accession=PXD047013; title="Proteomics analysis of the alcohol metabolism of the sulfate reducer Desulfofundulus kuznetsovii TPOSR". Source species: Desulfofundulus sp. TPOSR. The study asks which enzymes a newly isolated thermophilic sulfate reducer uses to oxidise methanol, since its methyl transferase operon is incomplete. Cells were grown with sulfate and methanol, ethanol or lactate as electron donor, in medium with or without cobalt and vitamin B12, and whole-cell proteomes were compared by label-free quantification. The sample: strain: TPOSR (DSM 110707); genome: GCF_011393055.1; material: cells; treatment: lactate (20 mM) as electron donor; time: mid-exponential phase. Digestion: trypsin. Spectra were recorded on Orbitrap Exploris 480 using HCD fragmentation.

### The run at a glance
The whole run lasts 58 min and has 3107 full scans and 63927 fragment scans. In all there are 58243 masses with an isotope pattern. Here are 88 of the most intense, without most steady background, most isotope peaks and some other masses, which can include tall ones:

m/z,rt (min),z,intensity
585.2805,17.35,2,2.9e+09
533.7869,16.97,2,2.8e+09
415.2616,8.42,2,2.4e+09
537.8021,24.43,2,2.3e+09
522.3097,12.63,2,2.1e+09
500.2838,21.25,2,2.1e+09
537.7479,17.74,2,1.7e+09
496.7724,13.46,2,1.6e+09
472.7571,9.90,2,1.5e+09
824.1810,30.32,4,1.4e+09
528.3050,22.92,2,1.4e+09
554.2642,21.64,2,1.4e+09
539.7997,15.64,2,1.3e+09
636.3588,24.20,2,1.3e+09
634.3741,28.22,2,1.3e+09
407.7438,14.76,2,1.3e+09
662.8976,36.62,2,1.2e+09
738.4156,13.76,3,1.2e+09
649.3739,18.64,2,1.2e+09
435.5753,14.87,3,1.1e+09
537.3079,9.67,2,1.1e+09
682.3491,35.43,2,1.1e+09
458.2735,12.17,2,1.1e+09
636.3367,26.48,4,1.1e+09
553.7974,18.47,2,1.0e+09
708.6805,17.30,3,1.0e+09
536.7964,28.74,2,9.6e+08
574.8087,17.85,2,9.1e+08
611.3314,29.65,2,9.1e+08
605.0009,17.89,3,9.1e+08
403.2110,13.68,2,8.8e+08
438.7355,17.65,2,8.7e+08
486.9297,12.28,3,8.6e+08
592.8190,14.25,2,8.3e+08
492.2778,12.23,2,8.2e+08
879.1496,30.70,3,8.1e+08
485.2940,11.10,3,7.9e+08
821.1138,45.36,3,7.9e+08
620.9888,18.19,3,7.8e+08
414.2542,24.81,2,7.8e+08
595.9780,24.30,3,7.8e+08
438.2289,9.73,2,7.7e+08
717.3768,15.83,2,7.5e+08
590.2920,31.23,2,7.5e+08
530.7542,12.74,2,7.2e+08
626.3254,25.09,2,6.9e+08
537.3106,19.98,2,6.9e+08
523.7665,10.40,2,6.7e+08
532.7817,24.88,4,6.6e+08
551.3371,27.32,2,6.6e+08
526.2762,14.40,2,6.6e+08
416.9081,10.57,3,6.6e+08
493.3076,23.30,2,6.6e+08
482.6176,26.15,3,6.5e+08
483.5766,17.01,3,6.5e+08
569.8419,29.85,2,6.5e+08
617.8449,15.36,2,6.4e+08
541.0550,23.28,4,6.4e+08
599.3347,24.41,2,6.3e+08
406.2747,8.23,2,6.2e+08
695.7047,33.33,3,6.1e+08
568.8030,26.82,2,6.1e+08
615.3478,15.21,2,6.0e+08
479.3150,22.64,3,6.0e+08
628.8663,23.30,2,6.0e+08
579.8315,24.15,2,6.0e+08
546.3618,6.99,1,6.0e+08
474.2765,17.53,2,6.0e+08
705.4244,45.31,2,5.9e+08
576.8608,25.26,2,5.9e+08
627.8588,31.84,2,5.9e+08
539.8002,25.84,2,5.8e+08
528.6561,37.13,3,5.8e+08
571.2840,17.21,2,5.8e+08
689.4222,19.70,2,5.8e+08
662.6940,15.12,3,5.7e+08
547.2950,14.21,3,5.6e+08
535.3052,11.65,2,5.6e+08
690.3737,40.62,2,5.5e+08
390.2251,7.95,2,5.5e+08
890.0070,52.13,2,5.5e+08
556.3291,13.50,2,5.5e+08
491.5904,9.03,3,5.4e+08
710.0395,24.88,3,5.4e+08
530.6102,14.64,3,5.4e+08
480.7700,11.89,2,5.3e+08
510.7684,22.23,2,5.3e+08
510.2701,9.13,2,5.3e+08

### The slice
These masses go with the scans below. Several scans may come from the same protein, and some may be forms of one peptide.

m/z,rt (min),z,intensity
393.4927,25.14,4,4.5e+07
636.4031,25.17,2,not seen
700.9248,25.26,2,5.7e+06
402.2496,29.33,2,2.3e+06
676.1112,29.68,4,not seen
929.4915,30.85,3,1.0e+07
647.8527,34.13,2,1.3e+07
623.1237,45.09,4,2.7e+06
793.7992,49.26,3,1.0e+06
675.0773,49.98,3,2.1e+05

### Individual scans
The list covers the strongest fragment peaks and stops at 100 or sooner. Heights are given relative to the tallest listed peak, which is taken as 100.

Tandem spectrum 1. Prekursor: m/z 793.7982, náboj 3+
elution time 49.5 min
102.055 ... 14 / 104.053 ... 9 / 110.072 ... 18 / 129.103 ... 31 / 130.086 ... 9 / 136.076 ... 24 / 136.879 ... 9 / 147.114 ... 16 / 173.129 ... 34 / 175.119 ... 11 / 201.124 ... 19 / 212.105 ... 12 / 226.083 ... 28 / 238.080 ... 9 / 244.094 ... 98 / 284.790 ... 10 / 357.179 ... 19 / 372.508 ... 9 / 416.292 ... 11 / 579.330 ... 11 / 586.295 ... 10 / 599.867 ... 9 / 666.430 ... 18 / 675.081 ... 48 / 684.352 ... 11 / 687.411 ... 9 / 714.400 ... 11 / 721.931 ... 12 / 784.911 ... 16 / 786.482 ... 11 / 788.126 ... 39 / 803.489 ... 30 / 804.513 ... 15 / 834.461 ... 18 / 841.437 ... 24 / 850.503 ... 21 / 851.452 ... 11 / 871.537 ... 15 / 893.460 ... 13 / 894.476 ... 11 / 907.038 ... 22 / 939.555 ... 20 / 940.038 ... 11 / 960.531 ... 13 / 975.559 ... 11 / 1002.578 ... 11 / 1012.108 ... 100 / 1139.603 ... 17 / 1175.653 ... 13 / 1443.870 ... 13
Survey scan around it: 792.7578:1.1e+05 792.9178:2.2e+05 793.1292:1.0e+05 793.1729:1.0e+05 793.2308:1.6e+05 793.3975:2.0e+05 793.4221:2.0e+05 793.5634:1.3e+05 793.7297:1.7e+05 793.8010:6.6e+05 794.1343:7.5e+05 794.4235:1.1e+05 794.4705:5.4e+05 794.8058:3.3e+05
ID: ENLPLLEKGIENLIHHIGIVK
Confidence: strong, 90%
Could also be: -
Protein: Formate--tetrahydrofolate ligase (fhs, A0A1M6DXT7, Desulfofundulus thermosubterraneus)
Ions assigned: 102.055 = a1; 110.072 = H immonium; 129.103 = y1-H2O; 130.086 = y1-NH3; 147.114 = y1; 226.083 = b2-H2O; 244.094 = b2; 357.179 = b3; 416.292 = y4; 666.430 = y6; 675.081 = y18³⁺; 721.931 = y13²⁺; 788.126 = prec-NH3³⁺; 803.489 = y7; 850.503 = y15²⁺; 907.038 = y16²⁺; 1012.108 = y18²⁺

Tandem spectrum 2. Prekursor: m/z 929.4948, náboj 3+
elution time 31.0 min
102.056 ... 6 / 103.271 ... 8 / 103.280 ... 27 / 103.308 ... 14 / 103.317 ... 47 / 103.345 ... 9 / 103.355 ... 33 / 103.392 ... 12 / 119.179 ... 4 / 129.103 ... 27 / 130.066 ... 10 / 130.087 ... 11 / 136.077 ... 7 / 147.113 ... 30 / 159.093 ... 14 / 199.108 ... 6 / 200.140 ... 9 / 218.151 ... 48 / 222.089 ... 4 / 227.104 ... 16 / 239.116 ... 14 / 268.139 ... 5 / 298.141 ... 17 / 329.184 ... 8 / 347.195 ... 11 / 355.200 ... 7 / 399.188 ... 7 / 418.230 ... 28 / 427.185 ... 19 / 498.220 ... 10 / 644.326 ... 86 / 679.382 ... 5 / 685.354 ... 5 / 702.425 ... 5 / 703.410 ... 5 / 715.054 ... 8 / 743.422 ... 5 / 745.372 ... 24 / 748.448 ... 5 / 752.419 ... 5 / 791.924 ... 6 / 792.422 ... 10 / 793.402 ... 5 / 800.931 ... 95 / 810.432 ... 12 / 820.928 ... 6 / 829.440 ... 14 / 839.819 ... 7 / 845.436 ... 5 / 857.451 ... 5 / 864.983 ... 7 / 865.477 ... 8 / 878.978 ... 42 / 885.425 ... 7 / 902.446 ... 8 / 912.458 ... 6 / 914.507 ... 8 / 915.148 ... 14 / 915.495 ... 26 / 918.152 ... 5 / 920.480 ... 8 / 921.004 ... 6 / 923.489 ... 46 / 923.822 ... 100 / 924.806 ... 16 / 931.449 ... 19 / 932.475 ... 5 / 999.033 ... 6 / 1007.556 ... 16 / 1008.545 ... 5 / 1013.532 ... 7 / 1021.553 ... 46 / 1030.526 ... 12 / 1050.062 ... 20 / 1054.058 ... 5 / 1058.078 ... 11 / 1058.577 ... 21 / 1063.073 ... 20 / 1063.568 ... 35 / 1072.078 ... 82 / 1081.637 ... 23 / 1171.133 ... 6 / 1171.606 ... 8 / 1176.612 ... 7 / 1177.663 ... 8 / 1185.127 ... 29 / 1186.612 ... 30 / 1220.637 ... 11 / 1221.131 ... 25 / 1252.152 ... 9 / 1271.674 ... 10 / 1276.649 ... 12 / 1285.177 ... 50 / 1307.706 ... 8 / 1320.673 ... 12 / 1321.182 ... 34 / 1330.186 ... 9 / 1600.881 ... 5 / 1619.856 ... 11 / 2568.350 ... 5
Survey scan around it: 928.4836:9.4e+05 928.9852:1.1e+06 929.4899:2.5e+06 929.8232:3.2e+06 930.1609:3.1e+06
ID: unknown

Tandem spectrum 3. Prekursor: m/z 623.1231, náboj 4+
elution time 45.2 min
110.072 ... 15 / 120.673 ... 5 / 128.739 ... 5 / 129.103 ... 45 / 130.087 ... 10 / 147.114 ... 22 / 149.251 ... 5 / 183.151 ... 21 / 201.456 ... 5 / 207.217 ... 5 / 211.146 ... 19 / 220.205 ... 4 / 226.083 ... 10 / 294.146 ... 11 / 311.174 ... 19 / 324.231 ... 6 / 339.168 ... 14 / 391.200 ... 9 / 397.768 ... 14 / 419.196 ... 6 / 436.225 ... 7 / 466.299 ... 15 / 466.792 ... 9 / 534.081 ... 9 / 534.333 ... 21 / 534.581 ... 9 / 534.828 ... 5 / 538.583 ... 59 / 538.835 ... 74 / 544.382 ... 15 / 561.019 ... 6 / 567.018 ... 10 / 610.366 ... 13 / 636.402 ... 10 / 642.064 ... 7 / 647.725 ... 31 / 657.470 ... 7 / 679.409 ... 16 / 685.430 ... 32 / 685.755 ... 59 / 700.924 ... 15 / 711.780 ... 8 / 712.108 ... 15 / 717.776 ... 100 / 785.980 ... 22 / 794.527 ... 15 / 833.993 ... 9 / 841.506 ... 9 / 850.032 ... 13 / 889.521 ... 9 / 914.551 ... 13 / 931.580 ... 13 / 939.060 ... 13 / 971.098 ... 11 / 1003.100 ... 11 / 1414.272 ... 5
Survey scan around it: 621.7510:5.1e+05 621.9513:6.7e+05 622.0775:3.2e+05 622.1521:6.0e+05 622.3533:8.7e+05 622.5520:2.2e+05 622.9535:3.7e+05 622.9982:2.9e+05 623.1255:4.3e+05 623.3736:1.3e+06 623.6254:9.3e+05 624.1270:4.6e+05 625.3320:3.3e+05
ID: [Glu->pyro-Glu]-ENLPLLEKGIENLIHHIGIVKK
Confidence: moderate, 70%
Could also be: -
Protein: Formate--tetrahydrofolate ligase (fhs, A0A1M6DXT7, Desulfofundulus thermosubterraneus), if the peptide is right
Ions assigned: 110.072 = H immonium; 129.103 = y1-H2O; 130.087 = y1-NH3; 147.114 = y1; 183.151 = LP-CO internal; 211.146 = LP internal; 226.083 = b2; 311.174 = a3; 324.231 = LPL internal; 339.168 = b3; 397.768 = y7²⁺; 419.196 = b4-NH3; 436.225 = b4; 466.299 = y8²⁺; 538.583 = y19⁴⁺; 538.835 = y19⁴⁺ M+1; 544.382 = y5; 567.018 = y15³⁺; 636.402 = y11²⁺; 647.725 = y17³⁺; 657.470 = y6; 685.430 = y18³⁺; 700.924 = y12²⁺; 717.776 = y19³⁺; 785.980 = y14²⁺; 794.527 = y7; 841.506 = y15-NH3²⁺; 850.032 = y15²⁺; 914.551 = y16²⁺; 931.580 = y8; 971.098 = y17²⁺

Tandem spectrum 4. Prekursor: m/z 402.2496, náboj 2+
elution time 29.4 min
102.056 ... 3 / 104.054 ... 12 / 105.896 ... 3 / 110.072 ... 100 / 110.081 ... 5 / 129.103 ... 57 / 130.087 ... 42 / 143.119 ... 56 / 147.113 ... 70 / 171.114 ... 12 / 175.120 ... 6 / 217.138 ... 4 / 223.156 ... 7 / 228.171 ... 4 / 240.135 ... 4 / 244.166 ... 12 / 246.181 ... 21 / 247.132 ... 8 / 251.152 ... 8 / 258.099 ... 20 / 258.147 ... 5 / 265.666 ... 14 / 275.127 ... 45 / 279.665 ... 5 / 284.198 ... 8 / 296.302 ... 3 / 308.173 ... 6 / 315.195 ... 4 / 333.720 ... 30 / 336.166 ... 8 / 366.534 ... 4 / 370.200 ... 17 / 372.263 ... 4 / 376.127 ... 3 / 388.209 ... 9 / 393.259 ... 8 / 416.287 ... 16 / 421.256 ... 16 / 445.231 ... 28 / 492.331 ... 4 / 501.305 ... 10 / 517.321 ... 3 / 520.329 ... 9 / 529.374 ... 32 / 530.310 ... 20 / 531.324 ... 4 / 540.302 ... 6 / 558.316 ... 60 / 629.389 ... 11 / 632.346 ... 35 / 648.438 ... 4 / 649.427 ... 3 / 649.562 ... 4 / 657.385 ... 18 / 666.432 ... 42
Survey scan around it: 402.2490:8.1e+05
Relative to scan 1, this peptide measures about 1575.89 Da lighter. The peaks in common include scan 1's y1, y4 and y6.
ID: HHIGIVK
Confidence: very strong, 99%
Could also be: -
Protein: Formate--tetrahydrofolate ligase (fhs, A0A1M6DXT7, Desulfofundulus thermosubterraneus)
Ions assigned: 110.072 = H immonium; 129.103 = y1-H2O; 130.087 = y1-NH3; 143.119 = IG-CO internal; 147.113 = y1; 171.114 = IG internal; 223.156 = HI-CO internal; 228.171 = y2-H2O; 246.181 = y2; 247.132 = a2; 251.152 = HI internal; 275.127 = b2; 279.665 = b5²⁺; 284.198 = IGI internal; 308.173 = HIG internal; 333.720 = y6²⁺; 370.200 = b3-H2O; 388.209 = b3; 416.287 = y4; 421.256 = HIGI internal; 445.231 = b4; 529.374 = y5; 540.302 = b5-H2O; 558.316 = b5; 629.389 = a6; 657.385 = b6; 666.432 = y6

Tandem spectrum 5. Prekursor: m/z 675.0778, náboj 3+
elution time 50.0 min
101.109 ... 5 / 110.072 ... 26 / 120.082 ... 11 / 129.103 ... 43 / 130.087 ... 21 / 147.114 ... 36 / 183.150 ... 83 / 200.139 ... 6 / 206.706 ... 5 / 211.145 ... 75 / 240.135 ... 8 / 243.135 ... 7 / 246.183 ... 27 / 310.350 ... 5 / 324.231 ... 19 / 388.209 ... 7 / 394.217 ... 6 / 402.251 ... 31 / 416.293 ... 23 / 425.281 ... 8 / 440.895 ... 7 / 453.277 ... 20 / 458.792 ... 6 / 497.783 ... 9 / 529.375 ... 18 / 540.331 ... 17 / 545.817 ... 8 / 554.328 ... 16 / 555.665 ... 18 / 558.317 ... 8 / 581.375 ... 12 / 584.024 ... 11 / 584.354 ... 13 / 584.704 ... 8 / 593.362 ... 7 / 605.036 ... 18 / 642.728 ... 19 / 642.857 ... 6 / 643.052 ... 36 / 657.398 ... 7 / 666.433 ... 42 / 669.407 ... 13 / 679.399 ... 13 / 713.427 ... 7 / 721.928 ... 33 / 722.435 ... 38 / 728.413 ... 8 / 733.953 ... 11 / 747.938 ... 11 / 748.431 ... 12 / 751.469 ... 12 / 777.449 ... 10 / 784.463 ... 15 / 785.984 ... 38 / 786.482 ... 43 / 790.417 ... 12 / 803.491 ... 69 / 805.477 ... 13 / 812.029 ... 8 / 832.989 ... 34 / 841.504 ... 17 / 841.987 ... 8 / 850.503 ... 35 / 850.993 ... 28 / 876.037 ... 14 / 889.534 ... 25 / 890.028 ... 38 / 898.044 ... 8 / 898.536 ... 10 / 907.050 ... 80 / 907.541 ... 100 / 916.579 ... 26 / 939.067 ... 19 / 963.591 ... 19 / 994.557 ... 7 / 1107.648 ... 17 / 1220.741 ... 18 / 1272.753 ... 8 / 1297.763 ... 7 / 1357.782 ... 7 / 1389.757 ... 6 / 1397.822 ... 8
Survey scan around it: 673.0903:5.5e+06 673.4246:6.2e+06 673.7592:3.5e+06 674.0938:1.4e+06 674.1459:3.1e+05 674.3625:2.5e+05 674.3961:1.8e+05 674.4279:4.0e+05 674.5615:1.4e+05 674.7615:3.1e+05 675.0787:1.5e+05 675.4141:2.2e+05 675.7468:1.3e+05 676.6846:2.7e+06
Relative to scan 1, this peptide measures about 356.16 Da lighter. The peaks in common include that scan's y1, y4, y6, y7, y13²⁺, y15²⁺ and y16²⁺.
ID: PLLEKGIENLIHHIGIVK
Confidence: very strong, 99%
Could also be: -
Protein: Formate--tetrahydrofolate ligase (fhs, A0A1M6DXT7, Desulfofundulus thermosubterraneus)
Ions assigned: 101.109 = K immonium; 110.072 = H immonium; 129.103 = y1-H2O; 130.087 = y1-NH3; 147.114 = y1; 183.150 = a2; 200.139 = y4-NH3²⁺; 211.145 = b2; 243.135 = LE internal; 246.183 = y2; 324.231 = b3; 388.209 = IHH internal; 402.251 = y7²⁺; 416.293 = y4; 425.281 = a4; 453.277 = b4; 458.792 = y8²⁺; 497.783 = b9²⁺; 529.375 = y5; 545.817 = b10-NH3²⁺; 554.328 = b10²⁺; 581.375 = b5; 605.036 = y16³⁺; 642.728 = y17³⁺; 666.433 = y6; 669.407 = prec-NH3³⁺; 679.399 = b12²⁺; 713.427 = y13-NH3²⁺; 721.928 = y13²⁺; 722.435 = y13²⁺ M+1; 747.938 = b13²⁺; 751.469 = b7; 777.449 = y14-NH3²⁺; 785.984 = y14²⁺; 786.482 = y7-NH3; 803.491 = y7; 832.989 = b15²⁺; 841.504 = y15-H2O²⁺; 841.987 = y15-NH3²⁺; 850.503 = y15²⁺; 889.534 = b16²⁺; 890.028 = b16²⁺ M+1; 898.044 = y16-H2O²⁺; 898.536 = y16-NH3²⁺; 907.050 = y16²⁺; 916.579 = y8; 939.067 = b17²⁺; 963.591 = y17²⁺; 994.557 = b9; 1107.648 = b10; 1220.741 = b11; 1272.753 = y11; 1357.782 = b12

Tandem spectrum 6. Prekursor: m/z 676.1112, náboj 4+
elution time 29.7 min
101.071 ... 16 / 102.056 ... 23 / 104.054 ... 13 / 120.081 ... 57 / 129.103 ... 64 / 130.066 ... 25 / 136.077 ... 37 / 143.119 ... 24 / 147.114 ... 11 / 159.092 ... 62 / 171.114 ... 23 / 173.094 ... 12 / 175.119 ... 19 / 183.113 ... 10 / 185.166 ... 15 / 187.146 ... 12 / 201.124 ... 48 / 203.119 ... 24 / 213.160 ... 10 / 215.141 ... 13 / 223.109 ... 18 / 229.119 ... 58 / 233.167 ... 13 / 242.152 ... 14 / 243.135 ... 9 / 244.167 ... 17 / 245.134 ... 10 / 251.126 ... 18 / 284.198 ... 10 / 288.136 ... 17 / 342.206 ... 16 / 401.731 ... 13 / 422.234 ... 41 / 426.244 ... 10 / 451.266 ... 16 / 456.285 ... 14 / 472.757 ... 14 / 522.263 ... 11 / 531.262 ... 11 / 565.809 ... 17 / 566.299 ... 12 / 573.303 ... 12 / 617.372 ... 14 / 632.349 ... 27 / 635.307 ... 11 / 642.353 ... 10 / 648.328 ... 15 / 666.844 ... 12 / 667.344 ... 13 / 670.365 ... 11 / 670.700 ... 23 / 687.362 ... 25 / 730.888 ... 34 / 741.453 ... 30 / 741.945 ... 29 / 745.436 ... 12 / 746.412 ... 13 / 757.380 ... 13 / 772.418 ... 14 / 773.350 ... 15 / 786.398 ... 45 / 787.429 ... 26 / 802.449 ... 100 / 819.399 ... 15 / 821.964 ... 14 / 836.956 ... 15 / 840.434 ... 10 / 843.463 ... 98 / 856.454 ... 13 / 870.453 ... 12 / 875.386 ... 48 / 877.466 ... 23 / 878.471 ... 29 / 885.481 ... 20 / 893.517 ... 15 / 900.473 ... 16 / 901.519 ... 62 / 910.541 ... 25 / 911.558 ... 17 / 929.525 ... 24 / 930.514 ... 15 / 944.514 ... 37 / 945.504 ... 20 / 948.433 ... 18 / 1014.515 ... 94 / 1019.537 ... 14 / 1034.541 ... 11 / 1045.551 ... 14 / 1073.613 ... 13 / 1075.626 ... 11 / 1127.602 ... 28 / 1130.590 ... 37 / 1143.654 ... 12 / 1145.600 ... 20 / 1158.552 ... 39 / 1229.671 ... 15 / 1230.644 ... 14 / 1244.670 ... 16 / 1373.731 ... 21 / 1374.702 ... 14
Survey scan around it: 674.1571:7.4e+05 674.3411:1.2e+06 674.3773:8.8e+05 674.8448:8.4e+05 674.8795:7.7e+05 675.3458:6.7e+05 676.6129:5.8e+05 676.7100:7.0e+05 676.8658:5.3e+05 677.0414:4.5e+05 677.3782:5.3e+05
ID: VEIIAK[Formyl]EVYGADGVVWTPEAEAKAK
Confidence: very weak, 25%
Could also be: -
Protein: Formate--tetrahydrofolate ligase (fhs, A0A1M6DXT7, Desulfofundulus thermosubterraneus), if the peptide is right
Ions assigned: 102.056 = E immonium; 129.103 = y1-H2O; 136.077 = Y immonium; 147.114 = y1; 159.092 = W immonium; 201.124 = a2; 229.119 = b2; 342.206 = b3; 422.234 = y8²⁺; 472.757 = y9²⁺; 565.809 = b10²⁺; 617.372 = y6; 687.362 = b13²⁺; 746.412 = y7; 786.398 = y15²⁺; 787.429 = y22³⁺; 843.463 = y8; 870.453 = b16-H2O²⁺; 893.517 = b8-NH3; 910.541 = b8; 944.514 = y9; 1034.541 = b19-NH3²⁺; 1073.613 = b9; 1130.590 = b10; 1229.671 = y11

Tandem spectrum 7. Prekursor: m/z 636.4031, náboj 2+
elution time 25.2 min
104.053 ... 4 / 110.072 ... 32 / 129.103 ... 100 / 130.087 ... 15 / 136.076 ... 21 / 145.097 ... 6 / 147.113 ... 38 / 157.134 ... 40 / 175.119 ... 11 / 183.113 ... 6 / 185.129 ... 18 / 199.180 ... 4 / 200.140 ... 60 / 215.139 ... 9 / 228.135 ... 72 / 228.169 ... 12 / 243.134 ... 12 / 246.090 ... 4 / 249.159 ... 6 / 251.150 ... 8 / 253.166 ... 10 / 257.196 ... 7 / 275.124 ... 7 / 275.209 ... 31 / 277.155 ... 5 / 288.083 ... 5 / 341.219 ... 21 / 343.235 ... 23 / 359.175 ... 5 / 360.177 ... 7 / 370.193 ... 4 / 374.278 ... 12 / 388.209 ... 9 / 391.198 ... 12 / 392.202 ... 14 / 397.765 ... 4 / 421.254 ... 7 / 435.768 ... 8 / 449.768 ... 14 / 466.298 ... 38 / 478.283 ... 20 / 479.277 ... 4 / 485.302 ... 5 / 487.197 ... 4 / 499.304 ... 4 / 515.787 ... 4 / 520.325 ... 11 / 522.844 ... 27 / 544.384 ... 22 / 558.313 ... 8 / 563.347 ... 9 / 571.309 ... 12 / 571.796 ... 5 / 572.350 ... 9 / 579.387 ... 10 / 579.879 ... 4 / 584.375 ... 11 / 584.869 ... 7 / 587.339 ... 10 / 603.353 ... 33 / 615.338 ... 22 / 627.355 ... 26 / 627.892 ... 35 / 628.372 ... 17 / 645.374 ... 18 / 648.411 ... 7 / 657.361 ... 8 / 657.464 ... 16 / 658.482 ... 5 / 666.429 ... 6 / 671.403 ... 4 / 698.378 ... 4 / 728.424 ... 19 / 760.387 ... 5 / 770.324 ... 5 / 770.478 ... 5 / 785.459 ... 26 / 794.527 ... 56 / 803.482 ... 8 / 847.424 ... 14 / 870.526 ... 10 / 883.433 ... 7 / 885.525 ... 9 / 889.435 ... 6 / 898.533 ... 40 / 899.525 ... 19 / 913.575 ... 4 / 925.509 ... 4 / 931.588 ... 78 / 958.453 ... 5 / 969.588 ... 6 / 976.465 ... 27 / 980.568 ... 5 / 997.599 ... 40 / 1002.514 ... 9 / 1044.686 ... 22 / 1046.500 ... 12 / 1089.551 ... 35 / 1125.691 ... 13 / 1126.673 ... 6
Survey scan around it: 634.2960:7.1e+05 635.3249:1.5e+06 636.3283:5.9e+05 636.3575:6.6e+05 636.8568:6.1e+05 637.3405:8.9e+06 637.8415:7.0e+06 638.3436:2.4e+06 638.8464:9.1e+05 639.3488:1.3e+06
ID: NLIHHIGIVKK
Confidence: very strong, 99%
Could also be: -
Protein: Formate--tetrahydrofolate ligase (fhs, A0A1M6DXT7, Desulfofundulus thermosubterraneus)
Ions assigned: 110.072 = H immonium; 129.103 = y1-H2O; 130.087 = y1-NH3; 147.113 = y1; 200.140 = a2; 228.135 = b2; 251.150 = IH internal; 275.124 = HH internal; 275.209 = y2; 341.219 = b3; 374.278 = y3; 388.209 = IHH internal; 397.765 = y7²⁺; 449.768 = b8²⁺; 466.298 = y8²⁺; 478.283 = b4; 499.304 = b9²⁺; 522.844 = y9²⁺; 544.384 = y5; 563.347 = b10²⁺; 579.387 = y10²⁺; 615.338 = b5; 627.892 = prec-NH3²⁺; 657.464 = y6; 728.424 = b6; 794.527 = y7; 898.533 = b8; 931.588 = y8; 980.568 = b9-NH3; 997.599 = b9; 1125.691 = b10

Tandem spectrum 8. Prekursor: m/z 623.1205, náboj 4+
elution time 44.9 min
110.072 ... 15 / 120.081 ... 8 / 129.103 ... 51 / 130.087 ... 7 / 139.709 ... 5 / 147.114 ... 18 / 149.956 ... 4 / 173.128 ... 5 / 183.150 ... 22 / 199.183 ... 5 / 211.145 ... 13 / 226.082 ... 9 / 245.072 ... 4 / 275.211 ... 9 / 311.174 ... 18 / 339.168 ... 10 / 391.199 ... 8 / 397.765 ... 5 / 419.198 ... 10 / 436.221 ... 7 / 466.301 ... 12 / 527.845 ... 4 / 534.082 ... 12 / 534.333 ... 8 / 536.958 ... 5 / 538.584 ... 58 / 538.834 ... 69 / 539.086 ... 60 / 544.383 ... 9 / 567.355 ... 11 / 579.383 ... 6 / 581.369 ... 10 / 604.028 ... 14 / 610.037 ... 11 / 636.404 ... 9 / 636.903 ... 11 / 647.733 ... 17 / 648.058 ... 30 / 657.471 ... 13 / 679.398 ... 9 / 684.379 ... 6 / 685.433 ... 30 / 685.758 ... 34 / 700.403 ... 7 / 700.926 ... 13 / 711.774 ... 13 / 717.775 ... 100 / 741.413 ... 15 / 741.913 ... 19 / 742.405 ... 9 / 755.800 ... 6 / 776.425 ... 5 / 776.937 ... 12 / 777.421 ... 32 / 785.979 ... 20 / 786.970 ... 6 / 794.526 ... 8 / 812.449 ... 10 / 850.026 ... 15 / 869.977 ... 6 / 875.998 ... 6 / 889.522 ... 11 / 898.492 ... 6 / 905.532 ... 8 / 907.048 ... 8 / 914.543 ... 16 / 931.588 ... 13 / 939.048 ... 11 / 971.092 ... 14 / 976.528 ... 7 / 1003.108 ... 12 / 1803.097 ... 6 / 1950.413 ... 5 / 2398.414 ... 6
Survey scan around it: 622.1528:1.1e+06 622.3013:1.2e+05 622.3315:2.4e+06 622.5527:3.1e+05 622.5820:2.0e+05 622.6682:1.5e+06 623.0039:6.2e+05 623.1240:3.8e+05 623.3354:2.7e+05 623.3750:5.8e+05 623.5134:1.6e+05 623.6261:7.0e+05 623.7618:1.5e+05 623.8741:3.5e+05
Compared with scan 7, the neutral mass is about 1217.66 Da heavier. The peaks in common include that scan's y2, y5, y6, y7, y7²⁺, y8, y8²⁺ and y10²⁺.
ID: [Glu->pyro-Glu]-ENLPLLEKGIENLIHHIGIVKK
Confidence: moderate, 65%
Could also be: -
Protein: Formate--tetrahydrofolate ligase (fhs, A0A1M6DXT7, Desulfofundulus thermosubterraneus), if the peptide is right
Ions assigned: 110.072 = H immonium; 129.103 = y1-H2O; 130.087 = y1-NH3; 147.114 = y1; 226.082 = b2; 275.211 = y2; 311.174 = a3; 339.168 = b3; 397.765 = y7²⁺; 419.198 = b4-NH3; 436.221 = b4; 466.301 = y8²⁺; 538.584 = y19⁴⁺; 538.834 = y19⁴⁺ M+1; 539.086 = y19⁴⁺ M+2; 544.383 = y5; 579.383 = y10²⁺; 581.369 = PLLEK internal; 610.037 = y16³⁺; 636.404 = y11²⁺; 636.903 = y11²⁺ M+1; 647.733 = y17³⁺; 657.471 = y6; 685.433 = y18³⁺; 700.926 = y12²⁺; 717.775 = y19³⁺; 785.979 = y14²⁺; 794.526 = y7; 850.026 = y15²⁺; 905.532 = y16-H2O²⁺; 914.543 = y16²⁺; 931.588 = y8; 971.092 = y17²⁺

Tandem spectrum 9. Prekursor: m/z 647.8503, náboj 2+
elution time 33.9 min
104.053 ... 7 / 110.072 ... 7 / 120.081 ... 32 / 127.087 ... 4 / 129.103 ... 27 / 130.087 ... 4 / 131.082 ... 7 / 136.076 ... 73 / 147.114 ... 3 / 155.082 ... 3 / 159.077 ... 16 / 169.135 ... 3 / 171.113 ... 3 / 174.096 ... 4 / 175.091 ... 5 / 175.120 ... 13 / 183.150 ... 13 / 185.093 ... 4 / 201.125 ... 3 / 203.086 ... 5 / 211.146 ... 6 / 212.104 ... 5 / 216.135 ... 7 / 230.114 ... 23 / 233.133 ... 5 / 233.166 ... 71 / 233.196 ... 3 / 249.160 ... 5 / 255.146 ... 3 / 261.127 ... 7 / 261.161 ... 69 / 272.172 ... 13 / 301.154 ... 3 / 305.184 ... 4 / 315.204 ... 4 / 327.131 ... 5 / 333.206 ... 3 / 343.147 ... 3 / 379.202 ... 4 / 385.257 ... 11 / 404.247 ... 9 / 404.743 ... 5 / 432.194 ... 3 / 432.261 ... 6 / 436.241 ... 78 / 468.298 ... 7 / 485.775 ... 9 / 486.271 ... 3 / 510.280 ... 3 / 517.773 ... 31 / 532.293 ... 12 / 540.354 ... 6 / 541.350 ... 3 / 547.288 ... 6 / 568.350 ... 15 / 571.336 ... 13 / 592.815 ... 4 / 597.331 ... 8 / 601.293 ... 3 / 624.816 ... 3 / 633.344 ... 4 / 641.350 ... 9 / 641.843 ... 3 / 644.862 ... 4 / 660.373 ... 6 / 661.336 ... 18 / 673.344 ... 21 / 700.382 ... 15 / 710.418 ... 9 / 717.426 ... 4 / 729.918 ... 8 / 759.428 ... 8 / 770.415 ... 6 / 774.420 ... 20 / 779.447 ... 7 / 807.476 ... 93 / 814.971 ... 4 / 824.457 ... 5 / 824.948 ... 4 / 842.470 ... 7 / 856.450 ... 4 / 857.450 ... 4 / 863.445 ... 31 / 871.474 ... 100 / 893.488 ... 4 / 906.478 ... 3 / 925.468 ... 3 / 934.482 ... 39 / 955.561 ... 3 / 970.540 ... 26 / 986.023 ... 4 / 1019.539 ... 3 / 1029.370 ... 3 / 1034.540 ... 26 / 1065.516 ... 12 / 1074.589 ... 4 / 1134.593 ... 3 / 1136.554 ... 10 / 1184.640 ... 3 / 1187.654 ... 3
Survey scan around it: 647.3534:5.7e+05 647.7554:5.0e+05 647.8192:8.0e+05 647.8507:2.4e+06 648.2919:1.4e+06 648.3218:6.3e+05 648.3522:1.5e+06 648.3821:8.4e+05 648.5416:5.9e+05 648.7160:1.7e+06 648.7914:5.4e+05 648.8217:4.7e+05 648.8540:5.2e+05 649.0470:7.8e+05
ID: FLYPLEM[Oxidation]PLR
Confidence: strong, 95%
Could also be: -
Protein: Formate--tetrahydrofolate ligase (fhs, A0A1M6DXT7, Desulfofundulus thermosubterraneus)
Ions assigned: 104.053 = M immonium; 120.081 = F immonium; 136.076 = Y immonium; 175.120 = y1; 183.150 = PL-CO internal; 211.146 = PL internal; 233.166 = a2; 261.127 = YP internal; 261.161 = b2; 379.202 = y6-NH3²⁺; 385.257 = y3; 436.241 = y7²⁺; 468.298 = y4-CH4SO; 485.775 = y8-CH4SO²⁺; 517.773 = y8²⁺; 532.293 = y4; 661.336 = y5; 710.418 = y6-CH4SO; 774.420 = y6; 807.476 = y7-CH4SO; 871.474 = y7; 970.540 = y8-CH4SO; 1034.540 = y8

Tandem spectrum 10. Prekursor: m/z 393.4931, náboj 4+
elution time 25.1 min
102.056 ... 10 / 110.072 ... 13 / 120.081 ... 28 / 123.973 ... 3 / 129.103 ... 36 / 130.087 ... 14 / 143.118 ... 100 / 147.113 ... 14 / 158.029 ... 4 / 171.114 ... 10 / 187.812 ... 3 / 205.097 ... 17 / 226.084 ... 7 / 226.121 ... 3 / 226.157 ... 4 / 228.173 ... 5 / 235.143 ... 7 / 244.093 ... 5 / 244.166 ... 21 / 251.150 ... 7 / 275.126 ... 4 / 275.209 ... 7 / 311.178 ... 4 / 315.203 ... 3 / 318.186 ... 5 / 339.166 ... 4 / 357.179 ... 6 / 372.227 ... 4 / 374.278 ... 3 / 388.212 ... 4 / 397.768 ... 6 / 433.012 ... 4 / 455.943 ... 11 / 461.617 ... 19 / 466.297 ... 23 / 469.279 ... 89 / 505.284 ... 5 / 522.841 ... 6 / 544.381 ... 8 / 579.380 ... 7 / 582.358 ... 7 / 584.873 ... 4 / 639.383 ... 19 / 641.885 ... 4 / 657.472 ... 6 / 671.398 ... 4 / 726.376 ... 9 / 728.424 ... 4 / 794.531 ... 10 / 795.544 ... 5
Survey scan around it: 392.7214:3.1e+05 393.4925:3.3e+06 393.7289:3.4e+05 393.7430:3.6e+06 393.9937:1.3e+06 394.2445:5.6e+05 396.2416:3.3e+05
Compared with scan 7, this peptide measures about 299.15 Da heavier. Recurring here: that scan's y3, y5, y6, y7, y7²⁺, y8²⁺, y9²⁺ and y10²⁺.
ID: GIENLIHHIGIVKK
Confidence: very strong, 99%
Could also be: -
Protein: Formate--tetrahydrofolate ligase (fhs, A0A1M6DXT7, Desulfofundulus thermosubterraneus)
Ions assigned: 102.056 = E immonium; 110.072 = H immonium; 129.103 = y1-H2O; 130.087 = y1-NH3; 143.118 = a2; 147.113 = y1; 171.114 = b2; 275.209 = y2; 339.166 = IEN-H2O internal; 357.179 = IEN internal; 374.278 = y3; 388.212 = IHH internal; 397.768 = y7²⁺; 466.297 = y8²⁺; 505.284 = b9-H2O²⁺; 522.841 = y9²⁺; 544.381 = y5; 579.380 = y10²⁺; 657.472 = y6; 794.531 = y7

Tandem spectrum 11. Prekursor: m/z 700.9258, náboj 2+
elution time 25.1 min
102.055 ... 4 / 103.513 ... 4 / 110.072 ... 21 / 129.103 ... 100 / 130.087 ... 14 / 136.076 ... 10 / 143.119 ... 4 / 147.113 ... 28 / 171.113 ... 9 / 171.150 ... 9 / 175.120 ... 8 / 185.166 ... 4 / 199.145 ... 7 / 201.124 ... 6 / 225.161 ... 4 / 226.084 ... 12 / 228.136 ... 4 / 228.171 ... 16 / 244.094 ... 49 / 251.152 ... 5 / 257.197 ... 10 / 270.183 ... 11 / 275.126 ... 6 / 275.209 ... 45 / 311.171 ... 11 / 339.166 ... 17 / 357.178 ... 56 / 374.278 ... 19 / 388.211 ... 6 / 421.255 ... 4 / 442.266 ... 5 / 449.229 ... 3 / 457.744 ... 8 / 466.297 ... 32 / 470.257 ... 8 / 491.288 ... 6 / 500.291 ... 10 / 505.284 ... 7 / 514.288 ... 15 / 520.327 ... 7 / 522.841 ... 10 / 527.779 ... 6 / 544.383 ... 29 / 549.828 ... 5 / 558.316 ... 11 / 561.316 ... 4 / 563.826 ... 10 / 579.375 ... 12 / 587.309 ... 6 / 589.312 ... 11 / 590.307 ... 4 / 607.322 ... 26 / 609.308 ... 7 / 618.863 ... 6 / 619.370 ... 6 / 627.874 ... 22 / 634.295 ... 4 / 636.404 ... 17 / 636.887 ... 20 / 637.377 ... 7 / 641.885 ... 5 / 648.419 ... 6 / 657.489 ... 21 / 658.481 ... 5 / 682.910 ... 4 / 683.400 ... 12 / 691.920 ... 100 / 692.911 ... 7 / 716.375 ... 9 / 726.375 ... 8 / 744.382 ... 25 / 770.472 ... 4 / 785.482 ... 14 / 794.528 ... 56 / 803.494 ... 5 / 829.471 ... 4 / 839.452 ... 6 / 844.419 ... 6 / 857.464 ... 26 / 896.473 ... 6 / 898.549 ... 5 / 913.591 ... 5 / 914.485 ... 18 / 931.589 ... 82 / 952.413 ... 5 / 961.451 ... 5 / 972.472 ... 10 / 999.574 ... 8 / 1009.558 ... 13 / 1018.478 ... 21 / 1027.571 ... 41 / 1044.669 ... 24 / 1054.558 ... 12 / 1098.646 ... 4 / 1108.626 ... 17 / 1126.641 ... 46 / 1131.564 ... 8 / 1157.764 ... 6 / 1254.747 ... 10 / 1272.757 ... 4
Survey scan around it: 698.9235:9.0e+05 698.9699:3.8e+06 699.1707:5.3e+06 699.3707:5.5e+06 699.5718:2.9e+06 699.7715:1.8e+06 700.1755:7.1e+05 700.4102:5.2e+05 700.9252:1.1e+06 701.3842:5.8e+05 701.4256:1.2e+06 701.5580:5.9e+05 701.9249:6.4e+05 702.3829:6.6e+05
Against scan 7, the neutral mass is about 129.05 Da heavier. Shared peaks include scan 7's y1, y2, y3, y5, y7, y8, y8²⁺ and y9²⁺. Shifted by that mass: that scan's b2 to 357.178 (b3 here), b4 to 607.322 (b5 here), b5 to 744.382 (b6 here), b6 to 857.464 (b7 here), b8 to 1027.571 (b9 here).
ID: ENLIHHIGIVKK
Confidence: very strong, 99%
Could also be: -
Protein: Formate--tetrahydrofolate ligase (fhs, A0A1M6DXT7, Desulfofundulus thermosubterraneus)
Ions assigned: 102.055 = a1; 110.072 = H immonium; 129.103 = y1-H2O; 130.087 = y1-NH3; 143.119 = IG-CO internal; 147.113 = y1; 171.113 = IG internal; 226.084 = b2-H2O; 228.136 = NL internal; 228.171 = VK internal; 244.094 = b2; 251.152 = IH internal; 257.197 = y2-H2O; 270.183 = GIV internal; 275.126 = HH internal; 275.209 = y2; 339.166 = b3-H2O; 357.178 = b3; 374.278 = y3; 388.211 = IHH internal; 421.255 = HIGI internal; 449.229 = b8-NH3²⁺; 457.744 = b8²⁺; 466.297 = y8²⁺; 505.284 = b9-H2O²⁺; 514.288 = b9²⁺; 522.841 = y9²⁺; 544.383 = y5; 563.826 = b10²⁺; 589.312 = b5-H2O; 607.322 = b5; 618.863 = b11-H2O²⁺; 619.370 = b11-H2O²⁺ M+1; 627.874 = b11²⁺; 636.404 = y11²⁺; 691.920 = prec-H2O²⁺; 726.375 = b6-H2O; 744.382 = b6; 794.528 = y7; 829.471 = a7; 839.452 = b7-H2O; 857.464 = b7; 896.473 = b8-H2O; 914.485 = b8; 931.589 = y8; 999.574 = a9; 1009.558 = b9-H2O; 1027.571 = b9; 1044.669 = y9; 1098.646 = a10; 1108.626 = b10-H2O; 1126.641 = b10; 1157.764 = y10; 1254.747 = b11

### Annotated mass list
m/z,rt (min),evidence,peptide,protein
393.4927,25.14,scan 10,GIENLIHHIGIVKK,fhs
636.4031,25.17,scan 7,NLIHHIGIVKK,fhs
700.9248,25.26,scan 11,ENLIHHIGIVKK,fhs
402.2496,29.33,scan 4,HHIGIVK,fhs
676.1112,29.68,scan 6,VEIIAK[Formyl]EVYGADGVVWTPEAEAKAK (only a guess),"fhs, if the peptide is right"
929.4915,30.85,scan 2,no label,-
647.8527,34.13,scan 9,FLYPLEM[Oxidation]PLR,fhs
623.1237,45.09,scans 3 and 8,[Glu->pyro-Glu]-ENLPLLEKGIENLIHHIGIVKK (uncertain),"fhs, if the peptide is right"
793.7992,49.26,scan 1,ENLPLLEKGIENLIHHIGIVK,fhs
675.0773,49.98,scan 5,PLLEKGIENLIHHIGIVK,fhs

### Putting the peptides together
- Scans 1, 4, 5, 7, 9, 10 and 11: 7 peptides of Formate--tetrahydrofolate ligase (fhs, A0A1M6DXT7, Desulfofundulus thermosubterraneus). These scans cover residues 377-398 and 464-473 of its 586 residues. Scans 3, 6 and 8 may belong here too.